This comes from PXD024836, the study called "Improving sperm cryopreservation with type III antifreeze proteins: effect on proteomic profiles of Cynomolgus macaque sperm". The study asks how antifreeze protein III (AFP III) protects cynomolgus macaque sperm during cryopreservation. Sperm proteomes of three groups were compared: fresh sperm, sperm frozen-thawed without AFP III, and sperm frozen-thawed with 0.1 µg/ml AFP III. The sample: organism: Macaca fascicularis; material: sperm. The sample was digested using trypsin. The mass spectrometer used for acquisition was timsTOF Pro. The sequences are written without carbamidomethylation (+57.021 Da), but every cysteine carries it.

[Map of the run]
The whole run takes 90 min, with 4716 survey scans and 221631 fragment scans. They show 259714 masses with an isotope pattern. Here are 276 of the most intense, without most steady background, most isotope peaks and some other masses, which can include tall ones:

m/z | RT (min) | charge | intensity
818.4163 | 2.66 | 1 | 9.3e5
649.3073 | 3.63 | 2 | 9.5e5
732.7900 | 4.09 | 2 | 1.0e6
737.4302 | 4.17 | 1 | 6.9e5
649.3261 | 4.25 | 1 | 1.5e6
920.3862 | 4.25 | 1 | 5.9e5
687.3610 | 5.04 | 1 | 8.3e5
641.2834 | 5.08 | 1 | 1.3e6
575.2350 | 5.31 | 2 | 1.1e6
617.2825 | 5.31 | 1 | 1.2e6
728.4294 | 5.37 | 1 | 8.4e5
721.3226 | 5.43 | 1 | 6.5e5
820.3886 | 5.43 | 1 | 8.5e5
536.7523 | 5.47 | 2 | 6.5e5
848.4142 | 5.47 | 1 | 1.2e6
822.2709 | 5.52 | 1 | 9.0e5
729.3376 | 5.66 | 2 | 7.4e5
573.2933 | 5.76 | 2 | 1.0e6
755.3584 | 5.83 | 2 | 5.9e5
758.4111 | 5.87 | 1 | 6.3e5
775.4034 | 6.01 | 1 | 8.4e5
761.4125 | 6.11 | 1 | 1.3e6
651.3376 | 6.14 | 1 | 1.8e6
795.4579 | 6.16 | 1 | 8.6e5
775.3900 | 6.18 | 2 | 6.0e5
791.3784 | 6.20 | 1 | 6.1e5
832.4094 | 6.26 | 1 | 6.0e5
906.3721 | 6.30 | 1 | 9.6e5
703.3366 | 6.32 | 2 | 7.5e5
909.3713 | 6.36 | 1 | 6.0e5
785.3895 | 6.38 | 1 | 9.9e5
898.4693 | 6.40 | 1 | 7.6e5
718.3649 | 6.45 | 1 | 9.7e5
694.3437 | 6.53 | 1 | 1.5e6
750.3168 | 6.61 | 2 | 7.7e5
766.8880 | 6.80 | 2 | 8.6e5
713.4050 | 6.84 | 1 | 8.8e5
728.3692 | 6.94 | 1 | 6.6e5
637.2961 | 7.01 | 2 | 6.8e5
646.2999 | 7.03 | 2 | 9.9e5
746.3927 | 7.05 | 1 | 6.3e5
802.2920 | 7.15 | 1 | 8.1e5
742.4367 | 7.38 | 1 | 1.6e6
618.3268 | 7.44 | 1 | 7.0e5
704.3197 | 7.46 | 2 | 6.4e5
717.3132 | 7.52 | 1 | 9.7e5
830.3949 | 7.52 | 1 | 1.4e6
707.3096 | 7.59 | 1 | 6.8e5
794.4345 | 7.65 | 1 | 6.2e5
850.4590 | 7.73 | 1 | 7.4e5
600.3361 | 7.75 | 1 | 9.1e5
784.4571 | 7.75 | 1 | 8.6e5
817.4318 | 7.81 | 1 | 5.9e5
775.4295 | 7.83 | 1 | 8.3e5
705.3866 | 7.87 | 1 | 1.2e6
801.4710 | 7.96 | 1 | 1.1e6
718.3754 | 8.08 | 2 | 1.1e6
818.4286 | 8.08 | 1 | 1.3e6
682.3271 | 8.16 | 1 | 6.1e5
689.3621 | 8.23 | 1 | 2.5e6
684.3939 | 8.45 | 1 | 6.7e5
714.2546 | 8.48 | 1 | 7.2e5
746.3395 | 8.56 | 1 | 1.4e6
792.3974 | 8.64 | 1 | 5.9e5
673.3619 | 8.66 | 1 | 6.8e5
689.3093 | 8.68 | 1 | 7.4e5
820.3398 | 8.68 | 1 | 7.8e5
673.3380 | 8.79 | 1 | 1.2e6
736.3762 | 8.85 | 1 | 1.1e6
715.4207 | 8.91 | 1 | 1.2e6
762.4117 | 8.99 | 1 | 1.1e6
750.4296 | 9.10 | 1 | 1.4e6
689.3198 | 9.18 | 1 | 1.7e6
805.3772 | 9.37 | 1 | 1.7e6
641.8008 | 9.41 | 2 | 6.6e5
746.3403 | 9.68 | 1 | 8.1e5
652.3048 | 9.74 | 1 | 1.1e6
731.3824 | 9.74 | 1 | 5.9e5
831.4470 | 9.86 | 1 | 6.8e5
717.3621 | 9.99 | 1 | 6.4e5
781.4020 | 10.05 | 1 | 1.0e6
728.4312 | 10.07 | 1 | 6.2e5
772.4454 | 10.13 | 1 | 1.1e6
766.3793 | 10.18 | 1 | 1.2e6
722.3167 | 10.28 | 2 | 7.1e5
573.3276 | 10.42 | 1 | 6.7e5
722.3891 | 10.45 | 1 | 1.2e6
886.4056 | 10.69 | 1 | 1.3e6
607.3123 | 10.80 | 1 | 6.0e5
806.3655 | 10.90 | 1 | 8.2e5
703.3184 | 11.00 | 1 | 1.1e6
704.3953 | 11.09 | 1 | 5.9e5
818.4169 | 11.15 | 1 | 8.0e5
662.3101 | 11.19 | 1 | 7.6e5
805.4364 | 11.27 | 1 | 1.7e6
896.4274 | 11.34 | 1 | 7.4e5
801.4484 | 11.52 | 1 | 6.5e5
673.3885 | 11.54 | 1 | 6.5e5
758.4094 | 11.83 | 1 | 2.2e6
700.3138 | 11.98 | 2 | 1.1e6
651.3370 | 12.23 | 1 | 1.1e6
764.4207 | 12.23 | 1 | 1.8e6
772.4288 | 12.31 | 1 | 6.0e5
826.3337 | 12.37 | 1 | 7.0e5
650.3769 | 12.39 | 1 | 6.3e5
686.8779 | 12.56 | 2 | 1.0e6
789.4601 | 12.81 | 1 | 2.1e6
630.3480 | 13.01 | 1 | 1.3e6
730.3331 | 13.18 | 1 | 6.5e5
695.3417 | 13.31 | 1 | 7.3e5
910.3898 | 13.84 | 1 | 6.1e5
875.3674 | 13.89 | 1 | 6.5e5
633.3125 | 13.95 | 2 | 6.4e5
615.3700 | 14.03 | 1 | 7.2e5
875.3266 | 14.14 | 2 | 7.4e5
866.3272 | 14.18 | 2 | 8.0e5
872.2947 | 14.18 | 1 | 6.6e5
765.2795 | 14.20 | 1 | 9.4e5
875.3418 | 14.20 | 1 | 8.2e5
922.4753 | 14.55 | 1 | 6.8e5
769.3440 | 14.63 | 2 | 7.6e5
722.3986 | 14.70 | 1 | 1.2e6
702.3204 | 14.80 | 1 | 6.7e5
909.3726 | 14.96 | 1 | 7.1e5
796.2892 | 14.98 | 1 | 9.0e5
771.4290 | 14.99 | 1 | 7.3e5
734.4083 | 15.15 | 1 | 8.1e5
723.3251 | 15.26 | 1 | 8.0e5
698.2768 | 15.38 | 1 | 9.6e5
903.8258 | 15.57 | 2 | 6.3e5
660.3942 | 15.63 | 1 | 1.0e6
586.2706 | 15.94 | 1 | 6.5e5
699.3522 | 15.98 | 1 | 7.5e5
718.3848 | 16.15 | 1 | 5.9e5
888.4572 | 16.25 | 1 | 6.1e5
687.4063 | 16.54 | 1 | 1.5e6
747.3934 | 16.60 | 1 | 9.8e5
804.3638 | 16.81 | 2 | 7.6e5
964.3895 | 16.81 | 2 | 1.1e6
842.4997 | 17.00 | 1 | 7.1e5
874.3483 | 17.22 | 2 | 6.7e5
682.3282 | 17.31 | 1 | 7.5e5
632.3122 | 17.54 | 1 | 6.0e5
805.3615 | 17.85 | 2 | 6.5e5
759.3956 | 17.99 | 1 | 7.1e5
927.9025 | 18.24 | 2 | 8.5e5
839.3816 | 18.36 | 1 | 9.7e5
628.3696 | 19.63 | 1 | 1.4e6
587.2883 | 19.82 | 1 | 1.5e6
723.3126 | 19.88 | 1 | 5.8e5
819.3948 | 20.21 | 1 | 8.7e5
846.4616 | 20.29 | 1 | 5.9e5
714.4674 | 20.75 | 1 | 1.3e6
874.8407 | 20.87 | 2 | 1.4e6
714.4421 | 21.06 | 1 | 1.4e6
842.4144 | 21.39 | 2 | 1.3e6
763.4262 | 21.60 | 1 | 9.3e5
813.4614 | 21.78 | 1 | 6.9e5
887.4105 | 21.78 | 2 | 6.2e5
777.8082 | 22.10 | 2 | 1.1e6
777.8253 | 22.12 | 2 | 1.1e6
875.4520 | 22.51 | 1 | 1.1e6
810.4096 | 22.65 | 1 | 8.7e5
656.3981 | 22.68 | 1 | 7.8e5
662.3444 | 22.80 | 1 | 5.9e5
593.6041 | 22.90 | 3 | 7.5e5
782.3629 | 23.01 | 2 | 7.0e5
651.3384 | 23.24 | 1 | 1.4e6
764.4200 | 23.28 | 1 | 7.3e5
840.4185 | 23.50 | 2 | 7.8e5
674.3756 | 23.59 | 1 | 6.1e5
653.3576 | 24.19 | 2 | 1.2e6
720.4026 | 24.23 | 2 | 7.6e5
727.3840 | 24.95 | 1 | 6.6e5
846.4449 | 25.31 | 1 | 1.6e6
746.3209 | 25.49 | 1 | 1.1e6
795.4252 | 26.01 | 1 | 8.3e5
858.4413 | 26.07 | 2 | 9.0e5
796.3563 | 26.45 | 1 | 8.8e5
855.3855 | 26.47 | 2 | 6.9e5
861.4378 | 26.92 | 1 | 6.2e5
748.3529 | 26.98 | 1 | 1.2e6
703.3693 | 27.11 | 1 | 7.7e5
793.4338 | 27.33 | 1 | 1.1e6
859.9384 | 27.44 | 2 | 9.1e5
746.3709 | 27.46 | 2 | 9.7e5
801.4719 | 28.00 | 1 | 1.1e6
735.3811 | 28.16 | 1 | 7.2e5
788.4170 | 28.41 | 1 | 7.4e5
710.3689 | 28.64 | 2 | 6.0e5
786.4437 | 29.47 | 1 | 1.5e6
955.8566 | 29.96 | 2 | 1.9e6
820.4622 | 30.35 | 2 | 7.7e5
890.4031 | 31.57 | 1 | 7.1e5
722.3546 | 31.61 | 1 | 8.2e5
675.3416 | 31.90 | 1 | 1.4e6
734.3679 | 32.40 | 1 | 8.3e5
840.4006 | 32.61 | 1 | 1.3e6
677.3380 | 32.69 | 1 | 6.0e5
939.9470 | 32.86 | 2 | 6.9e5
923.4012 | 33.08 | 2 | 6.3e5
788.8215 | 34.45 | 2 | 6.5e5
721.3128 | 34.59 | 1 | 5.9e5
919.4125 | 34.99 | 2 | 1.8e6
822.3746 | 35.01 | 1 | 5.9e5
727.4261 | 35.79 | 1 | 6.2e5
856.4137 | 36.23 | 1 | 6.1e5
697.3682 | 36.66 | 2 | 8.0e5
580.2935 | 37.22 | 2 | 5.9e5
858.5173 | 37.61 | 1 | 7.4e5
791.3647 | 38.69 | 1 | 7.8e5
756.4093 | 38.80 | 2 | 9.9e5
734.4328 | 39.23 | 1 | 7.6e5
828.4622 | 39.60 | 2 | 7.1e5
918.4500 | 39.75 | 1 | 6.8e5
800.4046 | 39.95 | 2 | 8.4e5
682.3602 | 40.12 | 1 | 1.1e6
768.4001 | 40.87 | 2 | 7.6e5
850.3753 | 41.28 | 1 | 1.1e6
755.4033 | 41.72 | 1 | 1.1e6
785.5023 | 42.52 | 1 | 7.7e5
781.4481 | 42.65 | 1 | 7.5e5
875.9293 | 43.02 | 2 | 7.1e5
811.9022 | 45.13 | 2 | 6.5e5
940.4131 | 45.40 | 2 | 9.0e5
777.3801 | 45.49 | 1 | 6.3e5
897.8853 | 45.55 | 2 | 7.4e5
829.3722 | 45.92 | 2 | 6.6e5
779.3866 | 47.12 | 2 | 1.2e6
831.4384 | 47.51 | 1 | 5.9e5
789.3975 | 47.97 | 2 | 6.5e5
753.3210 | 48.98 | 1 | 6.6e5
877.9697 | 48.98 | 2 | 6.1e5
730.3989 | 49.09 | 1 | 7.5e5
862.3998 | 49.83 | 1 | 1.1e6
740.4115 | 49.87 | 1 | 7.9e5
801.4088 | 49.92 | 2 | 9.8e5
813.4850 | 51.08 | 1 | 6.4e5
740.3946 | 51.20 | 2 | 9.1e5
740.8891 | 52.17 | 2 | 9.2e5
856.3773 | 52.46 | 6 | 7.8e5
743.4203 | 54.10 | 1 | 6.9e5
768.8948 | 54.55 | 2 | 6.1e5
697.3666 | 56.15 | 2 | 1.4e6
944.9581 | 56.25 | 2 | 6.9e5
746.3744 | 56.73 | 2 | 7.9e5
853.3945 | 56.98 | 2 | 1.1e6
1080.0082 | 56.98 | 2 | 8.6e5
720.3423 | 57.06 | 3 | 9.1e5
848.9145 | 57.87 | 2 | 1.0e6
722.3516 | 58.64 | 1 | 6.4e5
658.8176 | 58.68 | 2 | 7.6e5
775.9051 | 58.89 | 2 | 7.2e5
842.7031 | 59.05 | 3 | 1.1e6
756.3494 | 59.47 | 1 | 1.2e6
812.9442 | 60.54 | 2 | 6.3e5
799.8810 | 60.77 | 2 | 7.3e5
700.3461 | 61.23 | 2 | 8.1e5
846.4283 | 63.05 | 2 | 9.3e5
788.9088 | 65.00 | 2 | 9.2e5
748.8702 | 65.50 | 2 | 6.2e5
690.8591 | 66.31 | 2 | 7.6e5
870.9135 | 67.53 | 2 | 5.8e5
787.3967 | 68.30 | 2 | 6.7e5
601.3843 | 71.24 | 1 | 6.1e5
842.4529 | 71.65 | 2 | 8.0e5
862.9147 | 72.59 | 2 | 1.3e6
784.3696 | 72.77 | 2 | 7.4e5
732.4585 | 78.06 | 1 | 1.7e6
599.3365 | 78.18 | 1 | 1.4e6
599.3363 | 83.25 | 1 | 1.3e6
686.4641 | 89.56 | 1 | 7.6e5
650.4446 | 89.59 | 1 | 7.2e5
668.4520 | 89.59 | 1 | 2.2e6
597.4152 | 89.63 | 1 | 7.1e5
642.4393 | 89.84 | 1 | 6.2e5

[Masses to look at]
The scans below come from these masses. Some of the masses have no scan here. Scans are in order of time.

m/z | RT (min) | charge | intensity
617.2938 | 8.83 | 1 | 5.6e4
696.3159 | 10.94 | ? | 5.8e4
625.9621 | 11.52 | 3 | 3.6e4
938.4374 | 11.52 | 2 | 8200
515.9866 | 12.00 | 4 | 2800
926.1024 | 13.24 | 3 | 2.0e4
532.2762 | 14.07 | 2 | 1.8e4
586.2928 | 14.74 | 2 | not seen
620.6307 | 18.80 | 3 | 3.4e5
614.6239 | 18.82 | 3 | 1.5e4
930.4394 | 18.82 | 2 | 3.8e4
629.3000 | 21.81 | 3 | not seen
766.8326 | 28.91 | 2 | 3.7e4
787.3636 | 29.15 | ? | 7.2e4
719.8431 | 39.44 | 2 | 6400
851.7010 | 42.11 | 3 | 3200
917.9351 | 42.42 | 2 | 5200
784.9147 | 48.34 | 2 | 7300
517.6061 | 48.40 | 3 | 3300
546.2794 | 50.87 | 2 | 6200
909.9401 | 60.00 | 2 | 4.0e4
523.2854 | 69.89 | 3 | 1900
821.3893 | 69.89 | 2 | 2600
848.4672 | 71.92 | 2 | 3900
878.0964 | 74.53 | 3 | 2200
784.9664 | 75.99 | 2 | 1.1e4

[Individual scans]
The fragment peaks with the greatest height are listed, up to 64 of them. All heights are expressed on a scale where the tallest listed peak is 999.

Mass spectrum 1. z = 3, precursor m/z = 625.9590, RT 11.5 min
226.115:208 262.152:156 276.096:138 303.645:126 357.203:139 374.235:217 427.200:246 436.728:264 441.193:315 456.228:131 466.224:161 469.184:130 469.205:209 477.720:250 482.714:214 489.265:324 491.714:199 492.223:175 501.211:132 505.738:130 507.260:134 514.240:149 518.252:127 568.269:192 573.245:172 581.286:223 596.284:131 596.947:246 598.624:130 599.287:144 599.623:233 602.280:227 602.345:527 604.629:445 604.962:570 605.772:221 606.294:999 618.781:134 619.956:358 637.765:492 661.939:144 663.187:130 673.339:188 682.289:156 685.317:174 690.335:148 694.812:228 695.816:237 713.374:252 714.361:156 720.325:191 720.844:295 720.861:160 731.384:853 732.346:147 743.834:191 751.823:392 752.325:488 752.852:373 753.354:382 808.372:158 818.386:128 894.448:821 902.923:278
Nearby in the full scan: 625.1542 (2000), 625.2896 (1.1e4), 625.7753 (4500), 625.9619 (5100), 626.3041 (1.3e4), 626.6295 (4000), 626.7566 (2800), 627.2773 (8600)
First choice: AGDKPHM(ox)QTYEIDLNK
Reliability: 0.99
Fragment matches: 606.294 -> b6, 731.384 -> y6, 894.448 -> y7, 604.962 -> parent-CH4SO³⁺ M+1, 602.345 -> y5, 637.765 -> b11²⁺, 752.325 -> b13²⁺ M+1, 604.629 -> parent-CH4SO³⁺, 751.823 -> b13²⁺, 753.354 -> y12²⁺ M+1, 752.852 -> y12²⁺, 619.956 -> parent-H2O³⁺, 489.265 -> y4, 441.193 -> b8²⁺, 902.923 -> y15²⁺, 713.374 -> y6-H2O, 695.816 -> y11-NH3²⁺, 602.280 -> y15³⁺, 374.235 -> y3, 482.714 -> b9-H2O²⁺, 226.115 -> b5-H2O²⁺, 491.714 -> b9²⁺, 743.834 -> y12-H2O²⁺, 685.317 -> b12-H2O²⁺, 573.245 -> b10²⁺, 808.372 -> b14²⁺, 714.361 -> y6-NH3, 357.203 -> y3-NH3, 276.096 -> internal-M(ox)Q, 303.645 -> b6²⁺

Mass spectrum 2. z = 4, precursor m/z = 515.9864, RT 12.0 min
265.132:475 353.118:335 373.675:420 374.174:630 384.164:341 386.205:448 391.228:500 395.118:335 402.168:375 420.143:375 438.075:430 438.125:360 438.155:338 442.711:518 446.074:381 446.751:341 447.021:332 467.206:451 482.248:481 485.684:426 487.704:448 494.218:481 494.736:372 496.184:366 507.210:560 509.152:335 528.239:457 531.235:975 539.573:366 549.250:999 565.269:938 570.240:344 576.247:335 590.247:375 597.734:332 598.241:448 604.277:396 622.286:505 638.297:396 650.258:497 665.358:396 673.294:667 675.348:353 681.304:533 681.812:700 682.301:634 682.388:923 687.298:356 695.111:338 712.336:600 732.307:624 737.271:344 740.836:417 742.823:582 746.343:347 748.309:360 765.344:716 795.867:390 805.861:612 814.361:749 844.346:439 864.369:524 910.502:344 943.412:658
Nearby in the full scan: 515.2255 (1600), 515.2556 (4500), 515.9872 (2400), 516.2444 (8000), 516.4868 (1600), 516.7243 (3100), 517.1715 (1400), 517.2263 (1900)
First choice: not identified

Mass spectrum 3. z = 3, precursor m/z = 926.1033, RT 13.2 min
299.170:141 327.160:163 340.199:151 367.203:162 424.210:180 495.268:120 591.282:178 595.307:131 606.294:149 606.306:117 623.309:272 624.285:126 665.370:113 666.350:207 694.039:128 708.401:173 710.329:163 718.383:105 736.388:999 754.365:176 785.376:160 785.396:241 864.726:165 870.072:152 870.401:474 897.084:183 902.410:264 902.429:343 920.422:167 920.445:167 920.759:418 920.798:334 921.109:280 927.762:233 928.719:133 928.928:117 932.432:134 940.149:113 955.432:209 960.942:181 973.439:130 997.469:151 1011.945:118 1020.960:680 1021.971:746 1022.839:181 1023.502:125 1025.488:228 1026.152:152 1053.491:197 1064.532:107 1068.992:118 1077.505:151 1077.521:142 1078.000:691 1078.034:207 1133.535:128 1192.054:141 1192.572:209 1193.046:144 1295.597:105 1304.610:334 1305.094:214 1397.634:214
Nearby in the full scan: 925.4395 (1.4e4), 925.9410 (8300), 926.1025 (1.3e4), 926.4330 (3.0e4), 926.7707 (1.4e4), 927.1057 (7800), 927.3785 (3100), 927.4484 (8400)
First choice: APPQTQLPSGASSGTGSASATHGGGPSPGTR
Reliability: 0.90
Fragment matches: 736.388 -> b7, 1020.960 -> y24²⁺, 920.759 -> parent-NH3³⁺ M+1, 902.429 -> y30³⁺, 1304.610 -> y29²⁺, 623.309 -> b6, 1053.491 -> b24²⁺, 591.282 -> y13²⁺, 708.401 -> a7, 920.422 -> parent-NH3³⁺, 785.376 -> y9, 870.072 -> y29³⁺, 1077.505 -> y25²⁺, 1192.054 -> y27²⁺, 1011.945 -> y24-H2O²⁺, 1068.992 -> y25-NH3²⁺, 928.928 -> y22²⁺, 718.383 -> b7-H2O, 1295.597 -> y29-H2O²⁺

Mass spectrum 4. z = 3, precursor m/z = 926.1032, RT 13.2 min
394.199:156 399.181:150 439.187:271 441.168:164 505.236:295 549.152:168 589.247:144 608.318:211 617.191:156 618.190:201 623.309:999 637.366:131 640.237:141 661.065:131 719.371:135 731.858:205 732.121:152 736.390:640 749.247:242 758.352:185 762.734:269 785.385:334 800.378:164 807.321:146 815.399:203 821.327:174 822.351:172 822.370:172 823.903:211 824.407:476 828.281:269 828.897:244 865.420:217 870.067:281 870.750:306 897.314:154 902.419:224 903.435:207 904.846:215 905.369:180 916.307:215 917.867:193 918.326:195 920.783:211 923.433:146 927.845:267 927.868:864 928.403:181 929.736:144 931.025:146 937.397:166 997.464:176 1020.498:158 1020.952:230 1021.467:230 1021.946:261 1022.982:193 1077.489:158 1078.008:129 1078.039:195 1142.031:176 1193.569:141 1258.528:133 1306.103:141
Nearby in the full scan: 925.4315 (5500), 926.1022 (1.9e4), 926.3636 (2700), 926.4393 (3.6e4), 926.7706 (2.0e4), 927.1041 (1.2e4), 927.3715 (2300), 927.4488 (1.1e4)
Same precursor as scan 3 and at about the same time. Recurring here: scan 3's b6, b7, y9 and y24²⁺.
First choice: APPQTQLPSGASSGTGSASATHGGGPSPGTR
Reliability: 0.60
Runners-up: anything else (0.40)
Fragment matches: 623.309 -> b6, 736.390 -> b7, 785.385 -> y9, 1020.952 -> y24²⁺, 1077.489 -> y12-NH3, 719.371 -> b7-NH3

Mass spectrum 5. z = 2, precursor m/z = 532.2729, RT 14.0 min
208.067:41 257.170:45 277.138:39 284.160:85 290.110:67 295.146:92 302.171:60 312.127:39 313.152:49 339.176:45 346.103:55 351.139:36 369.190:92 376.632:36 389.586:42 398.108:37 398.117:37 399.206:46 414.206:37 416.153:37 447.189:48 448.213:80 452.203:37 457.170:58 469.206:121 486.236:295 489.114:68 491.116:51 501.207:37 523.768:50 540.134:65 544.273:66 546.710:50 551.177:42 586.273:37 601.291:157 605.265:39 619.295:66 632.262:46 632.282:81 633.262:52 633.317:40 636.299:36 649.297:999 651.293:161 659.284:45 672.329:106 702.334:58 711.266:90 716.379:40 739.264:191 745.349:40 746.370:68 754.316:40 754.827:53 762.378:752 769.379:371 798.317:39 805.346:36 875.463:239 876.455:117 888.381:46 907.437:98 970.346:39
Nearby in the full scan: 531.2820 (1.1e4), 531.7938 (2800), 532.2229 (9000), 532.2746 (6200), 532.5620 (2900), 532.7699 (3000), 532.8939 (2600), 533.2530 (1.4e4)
First choice: STLLYSSHR
Reliability: 0.99
Fragment matches: 649.297 -> y5, 762.378 -> y6, 486.236 -> y4, 875.463 -> y7, 469.206 -> y4-NH3, 295.146 -> y2-NH3, 284.160 -> b3-H2O, 302.171 -> b3, 399.206 -> y3, 745.349 -> y6-NH3, 312.127 -> internal-SSH

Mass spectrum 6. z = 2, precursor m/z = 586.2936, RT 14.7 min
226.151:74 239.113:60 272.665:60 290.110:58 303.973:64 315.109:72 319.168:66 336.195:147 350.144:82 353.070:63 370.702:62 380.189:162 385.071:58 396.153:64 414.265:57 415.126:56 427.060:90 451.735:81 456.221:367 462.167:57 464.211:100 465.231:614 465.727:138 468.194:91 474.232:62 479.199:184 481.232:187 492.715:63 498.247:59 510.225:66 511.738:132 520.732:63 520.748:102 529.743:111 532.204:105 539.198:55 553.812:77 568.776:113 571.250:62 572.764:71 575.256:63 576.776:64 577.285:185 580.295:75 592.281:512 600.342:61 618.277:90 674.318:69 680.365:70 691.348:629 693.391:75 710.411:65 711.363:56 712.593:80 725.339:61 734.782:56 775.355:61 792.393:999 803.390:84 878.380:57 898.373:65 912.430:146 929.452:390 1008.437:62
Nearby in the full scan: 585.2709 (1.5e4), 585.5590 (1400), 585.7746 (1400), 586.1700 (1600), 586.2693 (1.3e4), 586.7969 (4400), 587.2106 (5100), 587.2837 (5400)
First choice: LEHTVLCGSR
Reliability: 0.99
Fragment matches: 792.393 -> y7, 691.348 -> y6, 465.231 -> y8²⁺, 592.281 -> y5, 929.452 -> y8, 456.221 -> y8-H2O²⁺, 481.232 -> b4, 577.285 -> parent-H2O²⁺, 479.199 -> y4, 380.189 -> b3, 912.430 -> y8-NH3, 520.748 -> y9-H2O²⁺, 693.391 -> b6, 674.318 -> y6-NH3, 319.168 -> y3, 575.256 -> y5-NH3, 474.232 -> internal-TVLC, 239.113 -> internal-HT, 462.167 -> y4-NH3

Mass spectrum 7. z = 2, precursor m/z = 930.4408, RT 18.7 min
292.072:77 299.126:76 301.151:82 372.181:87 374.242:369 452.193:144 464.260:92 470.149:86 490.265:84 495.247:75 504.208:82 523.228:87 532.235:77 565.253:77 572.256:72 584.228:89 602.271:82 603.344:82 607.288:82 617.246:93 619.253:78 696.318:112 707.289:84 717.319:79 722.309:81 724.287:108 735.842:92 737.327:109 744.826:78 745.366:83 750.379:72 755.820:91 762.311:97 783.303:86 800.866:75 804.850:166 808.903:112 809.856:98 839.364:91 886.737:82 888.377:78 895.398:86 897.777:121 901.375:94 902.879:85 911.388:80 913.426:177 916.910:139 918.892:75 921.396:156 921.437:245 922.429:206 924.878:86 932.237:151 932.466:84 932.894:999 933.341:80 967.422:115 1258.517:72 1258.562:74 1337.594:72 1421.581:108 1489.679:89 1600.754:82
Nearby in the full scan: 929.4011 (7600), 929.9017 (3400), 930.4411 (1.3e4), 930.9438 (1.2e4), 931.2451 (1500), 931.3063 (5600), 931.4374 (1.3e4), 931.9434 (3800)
First choice: AGDKPHMQTYEIDLNK
Reliability: 0.90
Fragment matches: 374.242 -> y3, 921.437 -> parent-H2O²⁺, 696.318 -> y11²⁺, 808.903 -> y13²⁺, 737.327 -> b7, 735.842 -> y12-H2O²⁺, 372.181 -> b4, 565.253 -> b10²⁺, 1258.562 -> b11

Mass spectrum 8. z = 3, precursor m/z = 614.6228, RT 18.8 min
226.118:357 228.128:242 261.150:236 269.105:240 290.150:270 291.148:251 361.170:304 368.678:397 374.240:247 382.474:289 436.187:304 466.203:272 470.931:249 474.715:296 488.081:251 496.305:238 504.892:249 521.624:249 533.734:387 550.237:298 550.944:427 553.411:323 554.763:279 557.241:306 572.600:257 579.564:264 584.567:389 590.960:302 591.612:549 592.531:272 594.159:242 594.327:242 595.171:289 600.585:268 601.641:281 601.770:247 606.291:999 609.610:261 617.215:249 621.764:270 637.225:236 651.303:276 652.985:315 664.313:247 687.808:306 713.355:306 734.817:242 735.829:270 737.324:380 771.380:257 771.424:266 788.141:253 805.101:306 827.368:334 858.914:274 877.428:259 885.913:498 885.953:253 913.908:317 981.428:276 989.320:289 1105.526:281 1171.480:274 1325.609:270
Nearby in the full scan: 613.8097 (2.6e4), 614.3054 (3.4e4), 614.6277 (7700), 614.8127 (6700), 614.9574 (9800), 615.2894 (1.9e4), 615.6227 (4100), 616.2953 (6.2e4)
First choice: no peptide assigned

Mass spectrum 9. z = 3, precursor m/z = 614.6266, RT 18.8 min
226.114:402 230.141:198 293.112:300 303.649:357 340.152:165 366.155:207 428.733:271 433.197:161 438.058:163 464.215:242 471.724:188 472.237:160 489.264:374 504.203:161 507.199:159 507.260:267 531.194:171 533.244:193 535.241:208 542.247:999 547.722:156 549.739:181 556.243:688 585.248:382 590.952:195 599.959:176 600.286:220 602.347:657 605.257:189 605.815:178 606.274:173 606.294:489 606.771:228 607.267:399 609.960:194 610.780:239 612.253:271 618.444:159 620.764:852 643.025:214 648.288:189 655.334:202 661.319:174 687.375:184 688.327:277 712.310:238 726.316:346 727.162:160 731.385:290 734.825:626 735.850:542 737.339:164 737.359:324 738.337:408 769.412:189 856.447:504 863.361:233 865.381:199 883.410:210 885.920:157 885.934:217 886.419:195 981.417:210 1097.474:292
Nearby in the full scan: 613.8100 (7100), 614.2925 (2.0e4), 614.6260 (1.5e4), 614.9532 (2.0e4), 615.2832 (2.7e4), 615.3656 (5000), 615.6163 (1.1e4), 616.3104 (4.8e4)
Relative to scan 1, this peptide measures about 34.00 Da lighter. The peaks in common include that scan's b6, b6²⁺, y4, y5 and y6. Shifted by that mass, divided by the ion's charge: scan 1's b10²⁺ to 556.243, b11²⁺ to 620.764, b13²⁺ to 734.825, y12²⁺ to 735.850, y15²⁺ to 885.934.
First choice: AGDKPHMQT(-h2o)YEIDLNK
Reliability: 0.85
Runners-up: anything else (0.15)
Fragment matches: 620.764 -> b11²⁺, 556.243 -> b10²⁺, 602.347 -> y5, 734.825 -> b13²⁺, 735.850 -> y12²⁺, 606.294 -> b6, 226.114 -> b5-H2O²⁺, 489.264 -> y4, 303.649 -> b6²⁺, 726.316 -> b13-NH3²⁺, 731.385 -> y6, 612.253 -> b11-NH3²⁺, 885.934 -> y15²⁺, 366.155 -> internal-PHM, 865.381 -> b8, 590.952 -> y15³⁺, 737.339 -> b7, 433.197 -> b8²⁺, 504.203 -> internal-QT(-h2o)YE, 472.237 -> y4-NH3

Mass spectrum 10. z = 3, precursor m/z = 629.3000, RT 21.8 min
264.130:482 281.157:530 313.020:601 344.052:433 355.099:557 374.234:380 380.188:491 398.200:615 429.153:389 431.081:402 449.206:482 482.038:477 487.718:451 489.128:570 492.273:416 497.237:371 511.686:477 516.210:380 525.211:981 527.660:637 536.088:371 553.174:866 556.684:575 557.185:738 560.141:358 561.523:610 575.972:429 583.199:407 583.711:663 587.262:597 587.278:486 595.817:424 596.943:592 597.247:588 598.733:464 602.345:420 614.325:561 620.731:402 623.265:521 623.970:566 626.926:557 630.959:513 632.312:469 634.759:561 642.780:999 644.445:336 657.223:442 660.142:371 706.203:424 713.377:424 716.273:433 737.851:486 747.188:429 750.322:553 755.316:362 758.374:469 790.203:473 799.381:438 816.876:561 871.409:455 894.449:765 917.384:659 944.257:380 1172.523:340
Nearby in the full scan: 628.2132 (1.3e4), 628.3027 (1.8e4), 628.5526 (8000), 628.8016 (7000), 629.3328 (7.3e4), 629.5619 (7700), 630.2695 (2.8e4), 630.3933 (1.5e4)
First choice: (+26)-AGDKPHMQTYEIDLNK
Reliability: 0.35
Runners-up: anything else (0.65)
Fragment matches: 642.780 -> b11²⁺, 894.449 -> y7, 398.200 -> b4, 380.188 -> b4-H2O, 632.312 -> b6, 487.718 -> b9-H2O²⁺, 713.377 -> y6-H2O, 602.345 -> y5, 374.234 -> y3

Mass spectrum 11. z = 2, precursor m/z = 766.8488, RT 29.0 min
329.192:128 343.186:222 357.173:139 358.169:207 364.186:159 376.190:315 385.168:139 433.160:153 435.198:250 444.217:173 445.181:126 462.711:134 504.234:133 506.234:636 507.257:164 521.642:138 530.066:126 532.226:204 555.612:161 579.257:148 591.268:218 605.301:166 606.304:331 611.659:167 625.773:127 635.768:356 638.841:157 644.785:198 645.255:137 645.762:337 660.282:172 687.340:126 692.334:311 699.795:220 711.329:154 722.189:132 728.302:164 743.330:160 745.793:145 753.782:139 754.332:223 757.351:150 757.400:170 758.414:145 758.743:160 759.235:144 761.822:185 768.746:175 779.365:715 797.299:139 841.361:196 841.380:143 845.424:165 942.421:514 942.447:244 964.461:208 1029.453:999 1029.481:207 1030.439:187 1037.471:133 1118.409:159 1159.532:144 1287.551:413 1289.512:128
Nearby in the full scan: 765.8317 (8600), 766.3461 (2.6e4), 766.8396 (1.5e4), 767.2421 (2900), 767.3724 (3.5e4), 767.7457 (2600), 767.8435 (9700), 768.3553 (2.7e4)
First choice: FVEQSYSSVAEMR
Reliability: 0.99
Fragment matches: 1029.453 -> y9, 779.365 -> y7, 506.234 -> y4, 942.421 -> y8, 376.190 -> b3, 692.334 -> y6, 435.198 -> y3, 754.332 -> b6, 591.268 -> b5, 358.169 -> b3-H2O, 841.361 -> b7, 605.301 -> y5, 579.257 -> y10²⁺, 357.173 -> internal-VEQ, 462.711 -> y8-H2O²⁺, 504.234 -> b4

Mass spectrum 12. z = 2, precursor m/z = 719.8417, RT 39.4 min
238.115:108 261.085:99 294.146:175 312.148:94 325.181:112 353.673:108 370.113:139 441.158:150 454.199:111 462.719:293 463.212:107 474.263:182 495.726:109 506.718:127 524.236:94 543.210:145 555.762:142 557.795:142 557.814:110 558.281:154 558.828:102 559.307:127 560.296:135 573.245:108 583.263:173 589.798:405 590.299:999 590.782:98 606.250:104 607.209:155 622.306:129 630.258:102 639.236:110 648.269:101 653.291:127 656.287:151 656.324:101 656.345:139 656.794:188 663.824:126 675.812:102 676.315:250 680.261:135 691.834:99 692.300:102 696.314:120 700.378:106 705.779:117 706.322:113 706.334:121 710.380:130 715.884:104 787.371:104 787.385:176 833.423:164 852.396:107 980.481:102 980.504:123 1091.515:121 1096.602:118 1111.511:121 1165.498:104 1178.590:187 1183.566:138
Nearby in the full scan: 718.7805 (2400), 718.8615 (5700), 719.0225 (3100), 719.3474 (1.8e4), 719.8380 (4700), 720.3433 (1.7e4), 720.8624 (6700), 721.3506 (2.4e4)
First choice: MEPTFKPWQM(ox)K
Reliability: 0.45
Runners-up: anything else (0.55)
Fragment matches: 589.798 -> y9²⁺, 1178.590 -> y9, 294.146 -> y2, 833.423 -> y6, 557.795 -> y9-CH4SO²⁺, 980.504 -> y7, 606.250 -> b5, 261.085 -> b2

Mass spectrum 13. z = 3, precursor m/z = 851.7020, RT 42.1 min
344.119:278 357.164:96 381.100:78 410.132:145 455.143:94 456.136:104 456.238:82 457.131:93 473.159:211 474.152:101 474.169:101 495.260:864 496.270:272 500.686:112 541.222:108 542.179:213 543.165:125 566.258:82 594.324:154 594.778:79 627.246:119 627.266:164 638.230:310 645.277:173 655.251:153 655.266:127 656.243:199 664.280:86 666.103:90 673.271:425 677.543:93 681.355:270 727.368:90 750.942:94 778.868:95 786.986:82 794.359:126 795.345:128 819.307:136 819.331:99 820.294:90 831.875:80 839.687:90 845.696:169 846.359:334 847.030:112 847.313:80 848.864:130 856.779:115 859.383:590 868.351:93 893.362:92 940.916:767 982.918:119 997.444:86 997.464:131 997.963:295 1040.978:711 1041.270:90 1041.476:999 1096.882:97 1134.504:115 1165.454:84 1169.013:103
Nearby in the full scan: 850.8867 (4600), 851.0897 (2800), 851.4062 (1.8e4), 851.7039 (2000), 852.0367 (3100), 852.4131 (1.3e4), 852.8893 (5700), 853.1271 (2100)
First choice: GDNGESIYGPTFEDENFSVPHNK
Reliability: 0.90
Fragment matches: 1041.476 -> y18²⁺ M+1, 495.260 -> y4, 940.916 -> y16²⁺, 1040.978 -> y18²⁺, 859.383 -> y15²⁺, 673.271 -> b7, 997.963 -> y17²⁺ M+1, 344.119 -> b4, 681.355 -> y6, 542.179 -> b6-H2O, 473.159 -> b5, 656.243 -> b7-NH3, 645.277 -> a7, 845.696 -> parent-H2O³⁺, 594.324 -> y5, 819.307 -> b8-NH3, 997.464 -> y17²⁺, 655.266 -> b7-H2O, 543.165 -> b6-NH3, 456.136 -> b5-NH3, 455.143 -> b5-H2O, 893.362 -> b9

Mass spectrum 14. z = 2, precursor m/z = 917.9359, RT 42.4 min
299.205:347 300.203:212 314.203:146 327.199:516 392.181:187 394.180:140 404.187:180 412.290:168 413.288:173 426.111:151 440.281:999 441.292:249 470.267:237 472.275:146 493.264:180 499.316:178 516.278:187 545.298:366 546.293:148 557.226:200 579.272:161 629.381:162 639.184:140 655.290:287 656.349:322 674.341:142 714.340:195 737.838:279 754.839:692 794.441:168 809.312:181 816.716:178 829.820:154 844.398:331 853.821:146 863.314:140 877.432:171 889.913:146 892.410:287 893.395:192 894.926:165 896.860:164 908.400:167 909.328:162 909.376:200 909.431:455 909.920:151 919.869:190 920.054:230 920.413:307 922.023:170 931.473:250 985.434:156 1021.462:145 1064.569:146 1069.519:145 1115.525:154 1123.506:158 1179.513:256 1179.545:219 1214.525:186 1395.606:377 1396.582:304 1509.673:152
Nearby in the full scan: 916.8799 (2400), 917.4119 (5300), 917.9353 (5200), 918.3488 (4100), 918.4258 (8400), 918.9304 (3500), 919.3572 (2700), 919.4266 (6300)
First choice: GVGIISEGTEM(ox)AEEVAAR
Reliability: 0.90
Fragment matches: 440.281 -> b5, 754.839 -> y14²⁺, 327.199 -> b4, 909.431 -> parent-NH3²⁺, 1395.606 -> y13, 545.298 -> y5, 299.205 -> a4, 656.349 -> b7, 892.410 -> y8, 1179.513 -> y11, 412.290 -> a5, 1115.525 -> y11-CH4SO, 314.203 -> internal-IIS, 1021.462 -> y9, 674.341 -> y6

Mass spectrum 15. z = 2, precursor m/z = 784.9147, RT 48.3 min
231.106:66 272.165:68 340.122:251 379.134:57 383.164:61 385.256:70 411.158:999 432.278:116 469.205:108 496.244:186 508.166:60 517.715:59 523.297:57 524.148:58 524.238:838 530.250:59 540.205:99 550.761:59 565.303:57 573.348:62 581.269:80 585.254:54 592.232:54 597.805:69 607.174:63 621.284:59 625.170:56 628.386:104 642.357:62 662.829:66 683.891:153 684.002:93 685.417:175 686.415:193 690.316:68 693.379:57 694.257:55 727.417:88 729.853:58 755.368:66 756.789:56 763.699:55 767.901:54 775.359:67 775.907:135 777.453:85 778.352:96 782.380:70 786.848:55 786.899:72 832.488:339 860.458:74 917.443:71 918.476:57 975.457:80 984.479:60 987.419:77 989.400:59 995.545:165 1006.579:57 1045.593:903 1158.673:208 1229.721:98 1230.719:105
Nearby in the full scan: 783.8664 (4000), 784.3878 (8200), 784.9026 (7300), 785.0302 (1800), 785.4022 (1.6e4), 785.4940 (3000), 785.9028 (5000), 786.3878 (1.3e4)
First choice: DSHALPSYITVLPR
Reliability: 0.99
Fragment matches: 411.158 -> b4, 1045.593 -> y9, 524.238 -> b5, 340.122 -> b3, 1158.673 -> y10, 496.244 -> a5, 683.891 -> y12²⁺, 775.907 -> parent-H2O²⁺, 1230.719 -> y11 M+1, 1229.721 -> y11, 727.417 -> y13²⁺, 385.256 -> y3, 272.165 -> y2, 690.316 -> b7-H2O, 383.164 -> a4, 984.479 -> b9, 621.284 -> b6, 523.297 -> y9²⁺

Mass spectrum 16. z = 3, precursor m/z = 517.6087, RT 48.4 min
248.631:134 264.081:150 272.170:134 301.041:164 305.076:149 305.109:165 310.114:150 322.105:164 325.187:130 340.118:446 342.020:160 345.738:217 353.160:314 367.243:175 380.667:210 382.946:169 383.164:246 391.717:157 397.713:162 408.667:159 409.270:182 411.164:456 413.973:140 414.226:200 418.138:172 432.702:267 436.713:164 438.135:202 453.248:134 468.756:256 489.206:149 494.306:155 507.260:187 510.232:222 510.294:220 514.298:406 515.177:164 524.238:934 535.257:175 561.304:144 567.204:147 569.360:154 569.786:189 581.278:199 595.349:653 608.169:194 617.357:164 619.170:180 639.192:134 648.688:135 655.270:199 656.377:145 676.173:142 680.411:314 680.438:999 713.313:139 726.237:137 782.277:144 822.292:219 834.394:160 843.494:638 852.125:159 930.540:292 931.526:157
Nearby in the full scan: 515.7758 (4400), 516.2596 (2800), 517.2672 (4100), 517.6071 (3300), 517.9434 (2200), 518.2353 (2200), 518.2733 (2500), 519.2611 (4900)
Against scan 15, the neutral mass is about 18.01 Da lighter. Recurring here: that scan's b3, b4, b5 and y2. Moved by the same mass, divided by the ion's charge: that scan's y9²⁺ to 514.298.
First choice: DSHALPSYIT(-h2o)VLPR
Reliability: 0.60
Runners-up: anything else (0.40)
Fragment matches: 680.438 -> y6, 524.238 -> b5, 843.494 -> y7, 411.164 -> b4, 340.118 -> b3, 514.298 -> y9²⁺, 930.540 -> y8, 383.164 -> a4, 367.243 -> y3-H2O, 272.170 -> y2

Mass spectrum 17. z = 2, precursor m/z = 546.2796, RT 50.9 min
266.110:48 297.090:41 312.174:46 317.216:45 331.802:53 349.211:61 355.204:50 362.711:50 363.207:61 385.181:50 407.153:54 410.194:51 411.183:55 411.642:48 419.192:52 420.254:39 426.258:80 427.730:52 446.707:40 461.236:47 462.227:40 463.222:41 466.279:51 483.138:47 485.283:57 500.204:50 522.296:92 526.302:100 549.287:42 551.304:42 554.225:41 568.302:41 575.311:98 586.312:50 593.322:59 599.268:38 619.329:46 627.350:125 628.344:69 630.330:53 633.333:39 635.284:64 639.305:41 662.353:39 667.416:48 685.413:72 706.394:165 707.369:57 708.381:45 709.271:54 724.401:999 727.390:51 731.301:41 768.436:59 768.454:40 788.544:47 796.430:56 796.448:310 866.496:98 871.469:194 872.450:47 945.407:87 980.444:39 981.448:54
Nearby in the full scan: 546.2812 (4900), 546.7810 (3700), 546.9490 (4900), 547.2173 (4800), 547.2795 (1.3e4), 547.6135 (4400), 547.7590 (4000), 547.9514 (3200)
First choice: GYFPTTIHR
Reliability: 0.99
Fragment matches: 724.401 -> y6, 871.469 -> y7, 706.394 -> y6-H2O, 627.350 -> y5, 526.302 -> y4, 707.369 -> y6-NH3, 312.174 -> y2

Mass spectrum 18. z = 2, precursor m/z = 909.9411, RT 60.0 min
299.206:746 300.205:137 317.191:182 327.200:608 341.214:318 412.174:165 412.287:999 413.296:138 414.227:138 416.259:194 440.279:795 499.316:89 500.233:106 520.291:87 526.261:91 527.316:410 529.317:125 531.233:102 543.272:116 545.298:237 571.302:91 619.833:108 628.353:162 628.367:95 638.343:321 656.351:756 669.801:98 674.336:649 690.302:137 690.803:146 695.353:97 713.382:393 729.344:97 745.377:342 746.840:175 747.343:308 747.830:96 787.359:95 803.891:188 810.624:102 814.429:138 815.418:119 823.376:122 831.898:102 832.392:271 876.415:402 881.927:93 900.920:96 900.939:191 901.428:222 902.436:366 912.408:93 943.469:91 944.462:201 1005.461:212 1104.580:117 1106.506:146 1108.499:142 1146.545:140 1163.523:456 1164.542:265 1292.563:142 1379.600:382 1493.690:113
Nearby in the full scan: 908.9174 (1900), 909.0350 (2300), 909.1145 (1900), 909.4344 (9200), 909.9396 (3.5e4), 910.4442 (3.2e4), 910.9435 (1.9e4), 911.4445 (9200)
Relative to scan 14, the neutral mass is about 15.99 Da lighter. Recurring here: scan 14's b4, b5, b7, y5 and y6. Shifted by that mass, divided by the ion's charge: that scan's y8 to 876.415, y9 to 1005.461, y11 to 1163.523, y13 to 1379.600, y14²⁺ to 746.840.
First choice: GVGIISEGTEMAEEVAAR
Reliability: 0.99
Fragment matches: 412.287 -> a5, 440.279 -> b5, 656.351 -> b7, 299.206 -> a4, 674.336 -> y6, 327.200 -> b4, 1163.523 -> y11, 527.316 -> b6, 876.415 -> y8, 713.382 -> b8, 1379.600 -> y13, 745.377 -> y7, 638.343 -> b7-H2O, 747.343 -> y14²⁺ M+1, 545.298 -> y5, 901.428 -> parent-NH3²⁺, 1005.461 -> y9, 416.259 -> y4, 900.939 -> parent-H2O²⁺, 317.191 -> y3, 746.840 -> y14²⁺, 690.803 -> y13²⁺ M+1, 1106.506 -> y10, 1292.563 -> y12, 814.429 -> b9, 690.302 -> y13²⁺, 823.376 -> y16-NH3²⁺, 831.898 -> y16²⁺, 943.469 -> b10, 499.316 -> a6

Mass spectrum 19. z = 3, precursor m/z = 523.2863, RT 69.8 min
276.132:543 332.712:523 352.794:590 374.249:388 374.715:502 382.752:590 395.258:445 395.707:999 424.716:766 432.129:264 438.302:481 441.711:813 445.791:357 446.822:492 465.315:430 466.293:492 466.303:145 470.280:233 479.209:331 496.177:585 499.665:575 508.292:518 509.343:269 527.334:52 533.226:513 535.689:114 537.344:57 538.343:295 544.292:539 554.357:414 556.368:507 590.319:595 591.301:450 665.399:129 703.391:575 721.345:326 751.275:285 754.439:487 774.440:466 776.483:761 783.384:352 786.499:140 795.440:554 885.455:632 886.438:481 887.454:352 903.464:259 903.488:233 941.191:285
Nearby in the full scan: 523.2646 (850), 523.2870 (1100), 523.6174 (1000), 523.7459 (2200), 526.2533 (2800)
First choice: PALLAAQEALDTLNK
Reliability: 0.99
Fragment matches: 885.455 -> y8-H2O, 590.319 -> y5, 703.391 -> y6, 886.438 -> y8-NH3, 774.440 -> y7, 395.258 -> b4, 509.343 -> a6, 903.488 -> y8, 466.303 -> b5, 665.399 -> b7, 537.344 -> b6

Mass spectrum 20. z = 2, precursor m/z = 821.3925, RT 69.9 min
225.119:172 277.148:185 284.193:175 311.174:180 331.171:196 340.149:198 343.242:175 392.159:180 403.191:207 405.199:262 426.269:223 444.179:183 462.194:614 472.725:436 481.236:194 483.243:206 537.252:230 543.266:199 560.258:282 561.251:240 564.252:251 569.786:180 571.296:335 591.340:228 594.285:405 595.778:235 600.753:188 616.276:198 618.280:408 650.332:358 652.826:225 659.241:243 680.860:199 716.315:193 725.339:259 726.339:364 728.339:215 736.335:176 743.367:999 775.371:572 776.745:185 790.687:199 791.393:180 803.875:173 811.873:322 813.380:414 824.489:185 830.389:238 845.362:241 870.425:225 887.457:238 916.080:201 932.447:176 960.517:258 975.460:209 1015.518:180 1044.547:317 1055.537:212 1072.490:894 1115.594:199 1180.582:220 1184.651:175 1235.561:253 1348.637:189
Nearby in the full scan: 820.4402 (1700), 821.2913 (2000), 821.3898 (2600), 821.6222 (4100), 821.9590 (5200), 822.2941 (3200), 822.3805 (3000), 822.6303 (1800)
First choice: QFGEPLASNQYLQF
Reliability: 0.80
Runners-up: anything else (0.20)
Fragment matches: 743.367 -> b7, 1072.490 -> b10, 462.194 -> b4, 813.380 -> b8-NH3, 726.339 -> b7-NH3, 725.339 -> b7-H2O, 1235.561 -> b11, 830.389 -> b8, 1180.582 -> y10, 1348.637 -> b12, 444.179 -> b4-H2O

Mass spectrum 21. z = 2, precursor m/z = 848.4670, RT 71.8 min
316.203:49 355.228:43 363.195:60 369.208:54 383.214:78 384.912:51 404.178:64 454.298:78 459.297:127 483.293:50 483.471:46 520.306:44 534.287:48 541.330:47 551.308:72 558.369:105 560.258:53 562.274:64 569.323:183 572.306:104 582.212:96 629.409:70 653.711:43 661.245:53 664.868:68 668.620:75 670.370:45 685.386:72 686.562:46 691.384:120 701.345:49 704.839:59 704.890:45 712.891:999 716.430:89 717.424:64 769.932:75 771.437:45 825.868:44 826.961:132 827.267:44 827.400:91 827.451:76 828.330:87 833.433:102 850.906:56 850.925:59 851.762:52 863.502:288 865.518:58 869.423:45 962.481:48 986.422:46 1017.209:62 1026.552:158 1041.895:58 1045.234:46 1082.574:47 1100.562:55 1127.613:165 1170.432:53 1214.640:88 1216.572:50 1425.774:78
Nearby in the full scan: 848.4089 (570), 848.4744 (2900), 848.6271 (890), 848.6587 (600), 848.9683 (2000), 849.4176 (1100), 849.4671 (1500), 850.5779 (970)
First choice: TGLPLSTYFSAVK(carb)LR
Reliability: 0.90
Fragment matches: 712.891 -> y12²⁺, 863.502 -> y7, 569.323 -> b6, 1127.613 -> y9, 1026.552 -> y8, 459.297 -> y3, 558.369 -> y4, 833.433 -> b8, 716.430 -> y6, 1214.640 -> y10, 551.308 -> b6-H2O, 629.409 -> y5, 369.208 -> b4, 962.481 -> b9-H2O, 541.330 -> y4-NH3, 670.370 -> b7

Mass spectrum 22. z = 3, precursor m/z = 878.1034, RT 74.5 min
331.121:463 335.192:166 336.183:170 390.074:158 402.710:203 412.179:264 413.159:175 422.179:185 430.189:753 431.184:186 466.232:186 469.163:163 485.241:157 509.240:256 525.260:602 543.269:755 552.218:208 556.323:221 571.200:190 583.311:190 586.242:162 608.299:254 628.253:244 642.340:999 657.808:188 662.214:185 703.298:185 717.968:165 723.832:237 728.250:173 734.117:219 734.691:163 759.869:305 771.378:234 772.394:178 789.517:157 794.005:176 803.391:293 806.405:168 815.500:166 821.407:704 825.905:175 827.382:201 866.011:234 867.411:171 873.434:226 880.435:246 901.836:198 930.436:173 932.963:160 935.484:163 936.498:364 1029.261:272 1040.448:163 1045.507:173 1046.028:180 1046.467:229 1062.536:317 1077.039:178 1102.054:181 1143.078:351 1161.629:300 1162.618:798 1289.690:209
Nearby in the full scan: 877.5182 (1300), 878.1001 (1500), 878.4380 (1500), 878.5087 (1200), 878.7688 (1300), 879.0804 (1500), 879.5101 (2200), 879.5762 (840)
First choice: SNEVLVETLEDNQVQLQNLMTSK
Reliability: 0.99
Fragment matches: 642.340 -> b6, 543.269 -> b5, 430.189 -> b4, 821.407 -> y7, 525.260 -> b5-H2O, 331.121 -> b3, 1143.078 -> y20-NH3²⁺, 1062.536 -> y9, 759.869 -> y13²⁺, 1161.629 -> y10, 803.391 -> y7-H2O, 412.179 -> b4-H2O, 771.378 -> b7, 1289.690 -> y11, 466.232 -> y4, 1102.054 -> y19²⁺, 413.159 -> b4-NH3, 1045.507 -> y18²⁺, 335.192 -> y3

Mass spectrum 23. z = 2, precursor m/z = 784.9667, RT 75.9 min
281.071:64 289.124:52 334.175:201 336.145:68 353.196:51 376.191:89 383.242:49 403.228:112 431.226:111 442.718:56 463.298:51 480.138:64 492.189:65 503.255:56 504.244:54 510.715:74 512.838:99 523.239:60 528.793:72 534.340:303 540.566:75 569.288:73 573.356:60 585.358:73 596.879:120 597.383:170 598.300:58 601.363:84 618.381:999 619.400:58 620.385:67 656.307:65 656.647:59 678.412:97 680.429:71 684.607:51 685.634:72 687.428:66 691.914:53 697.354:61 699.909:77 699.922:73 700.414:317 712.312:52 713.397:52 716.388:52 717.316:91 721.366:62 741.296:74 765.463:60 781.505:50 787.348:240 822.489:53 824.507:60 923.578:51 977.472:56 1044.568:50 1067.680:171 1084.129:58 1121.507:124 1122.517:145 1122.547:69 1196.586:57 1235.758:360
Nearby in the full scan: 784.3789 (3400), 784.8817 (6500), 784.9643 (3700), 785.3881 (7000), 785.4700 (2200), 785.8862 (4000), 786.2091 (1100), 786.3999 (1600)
First choice: GLYPAPLK(carb)IIDVVK
Reliability: 0.35
Runners-up: anything else (0.65)
Fragment matches: 618.381 -> y11²⁺, 1235.758 -> y11, 534.340 -> y9²⁺, 334.175 -> b3, 1067.680 -> y9, 403.228 -> a4, 431.226 -> b4, 699.922 -> y12²⁺, 573.356 -> y5

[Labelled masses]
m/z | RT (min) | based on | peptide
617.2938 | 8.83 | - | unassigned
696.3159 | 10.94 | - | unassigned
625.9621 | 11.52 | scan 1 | AGDKPHM(ox)QTYEIDLNK
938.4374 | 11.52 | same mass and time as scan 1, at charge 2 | AGDKPHM(ox)QTYEIDLNK
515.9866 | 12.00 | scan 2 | unassigned
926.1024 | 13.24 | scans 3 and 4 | APPQTQLPSGASSGTGSASATHGGGPSPGTR
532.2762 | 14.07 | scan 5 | STLLYSSHR
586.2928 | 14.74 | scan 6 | LEHTVLCGSR
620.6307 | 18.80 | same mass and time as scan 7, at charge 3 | AGDKPHMQTYEIDLNK
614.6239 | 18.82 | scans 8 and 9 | AGDKPHMQT(-h2o)YEIDLNK
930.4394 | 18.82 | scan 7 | AGDKPHMQTYEIDLNK
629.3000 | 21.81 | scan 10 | (+26)-AGDKPHMQTYEIDLNK (only a guess)
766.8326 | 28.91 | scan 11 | FVEQSYSSVAEMR
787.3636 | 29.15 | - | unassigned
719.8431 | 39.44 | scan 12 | MEPTFKPWQM(ox)K (only a guess)
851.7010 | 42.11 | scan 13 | GDNGESIYGPTFEDENFSVPHNK
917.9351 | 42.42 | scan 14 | GVGIISEGTEM(ox)AEEVAAR
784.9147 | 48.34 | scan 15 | DSHALPSYITVLPR
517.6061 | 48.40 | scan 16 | DSHALPSYIT(-h2o)VLPR (uncertain)
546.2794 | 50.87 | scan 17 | GYFPTTIHR
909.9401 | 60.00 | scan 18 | GVGIISEGTEMAEEVAAR
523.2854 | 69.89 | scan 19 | PALLAAQEALDTLNK
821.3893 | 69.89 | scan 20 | QFGEPLASNQYLQF (uncertain)
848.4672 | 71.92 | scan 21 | TGLPLSTYFSAVK(carb)LR
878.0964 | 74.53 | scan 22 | SNEVLVETLEDNQVQLQNLMTSK
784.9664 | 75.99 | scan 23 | GLYPAPLK(carb)IIDVVK (only a guess)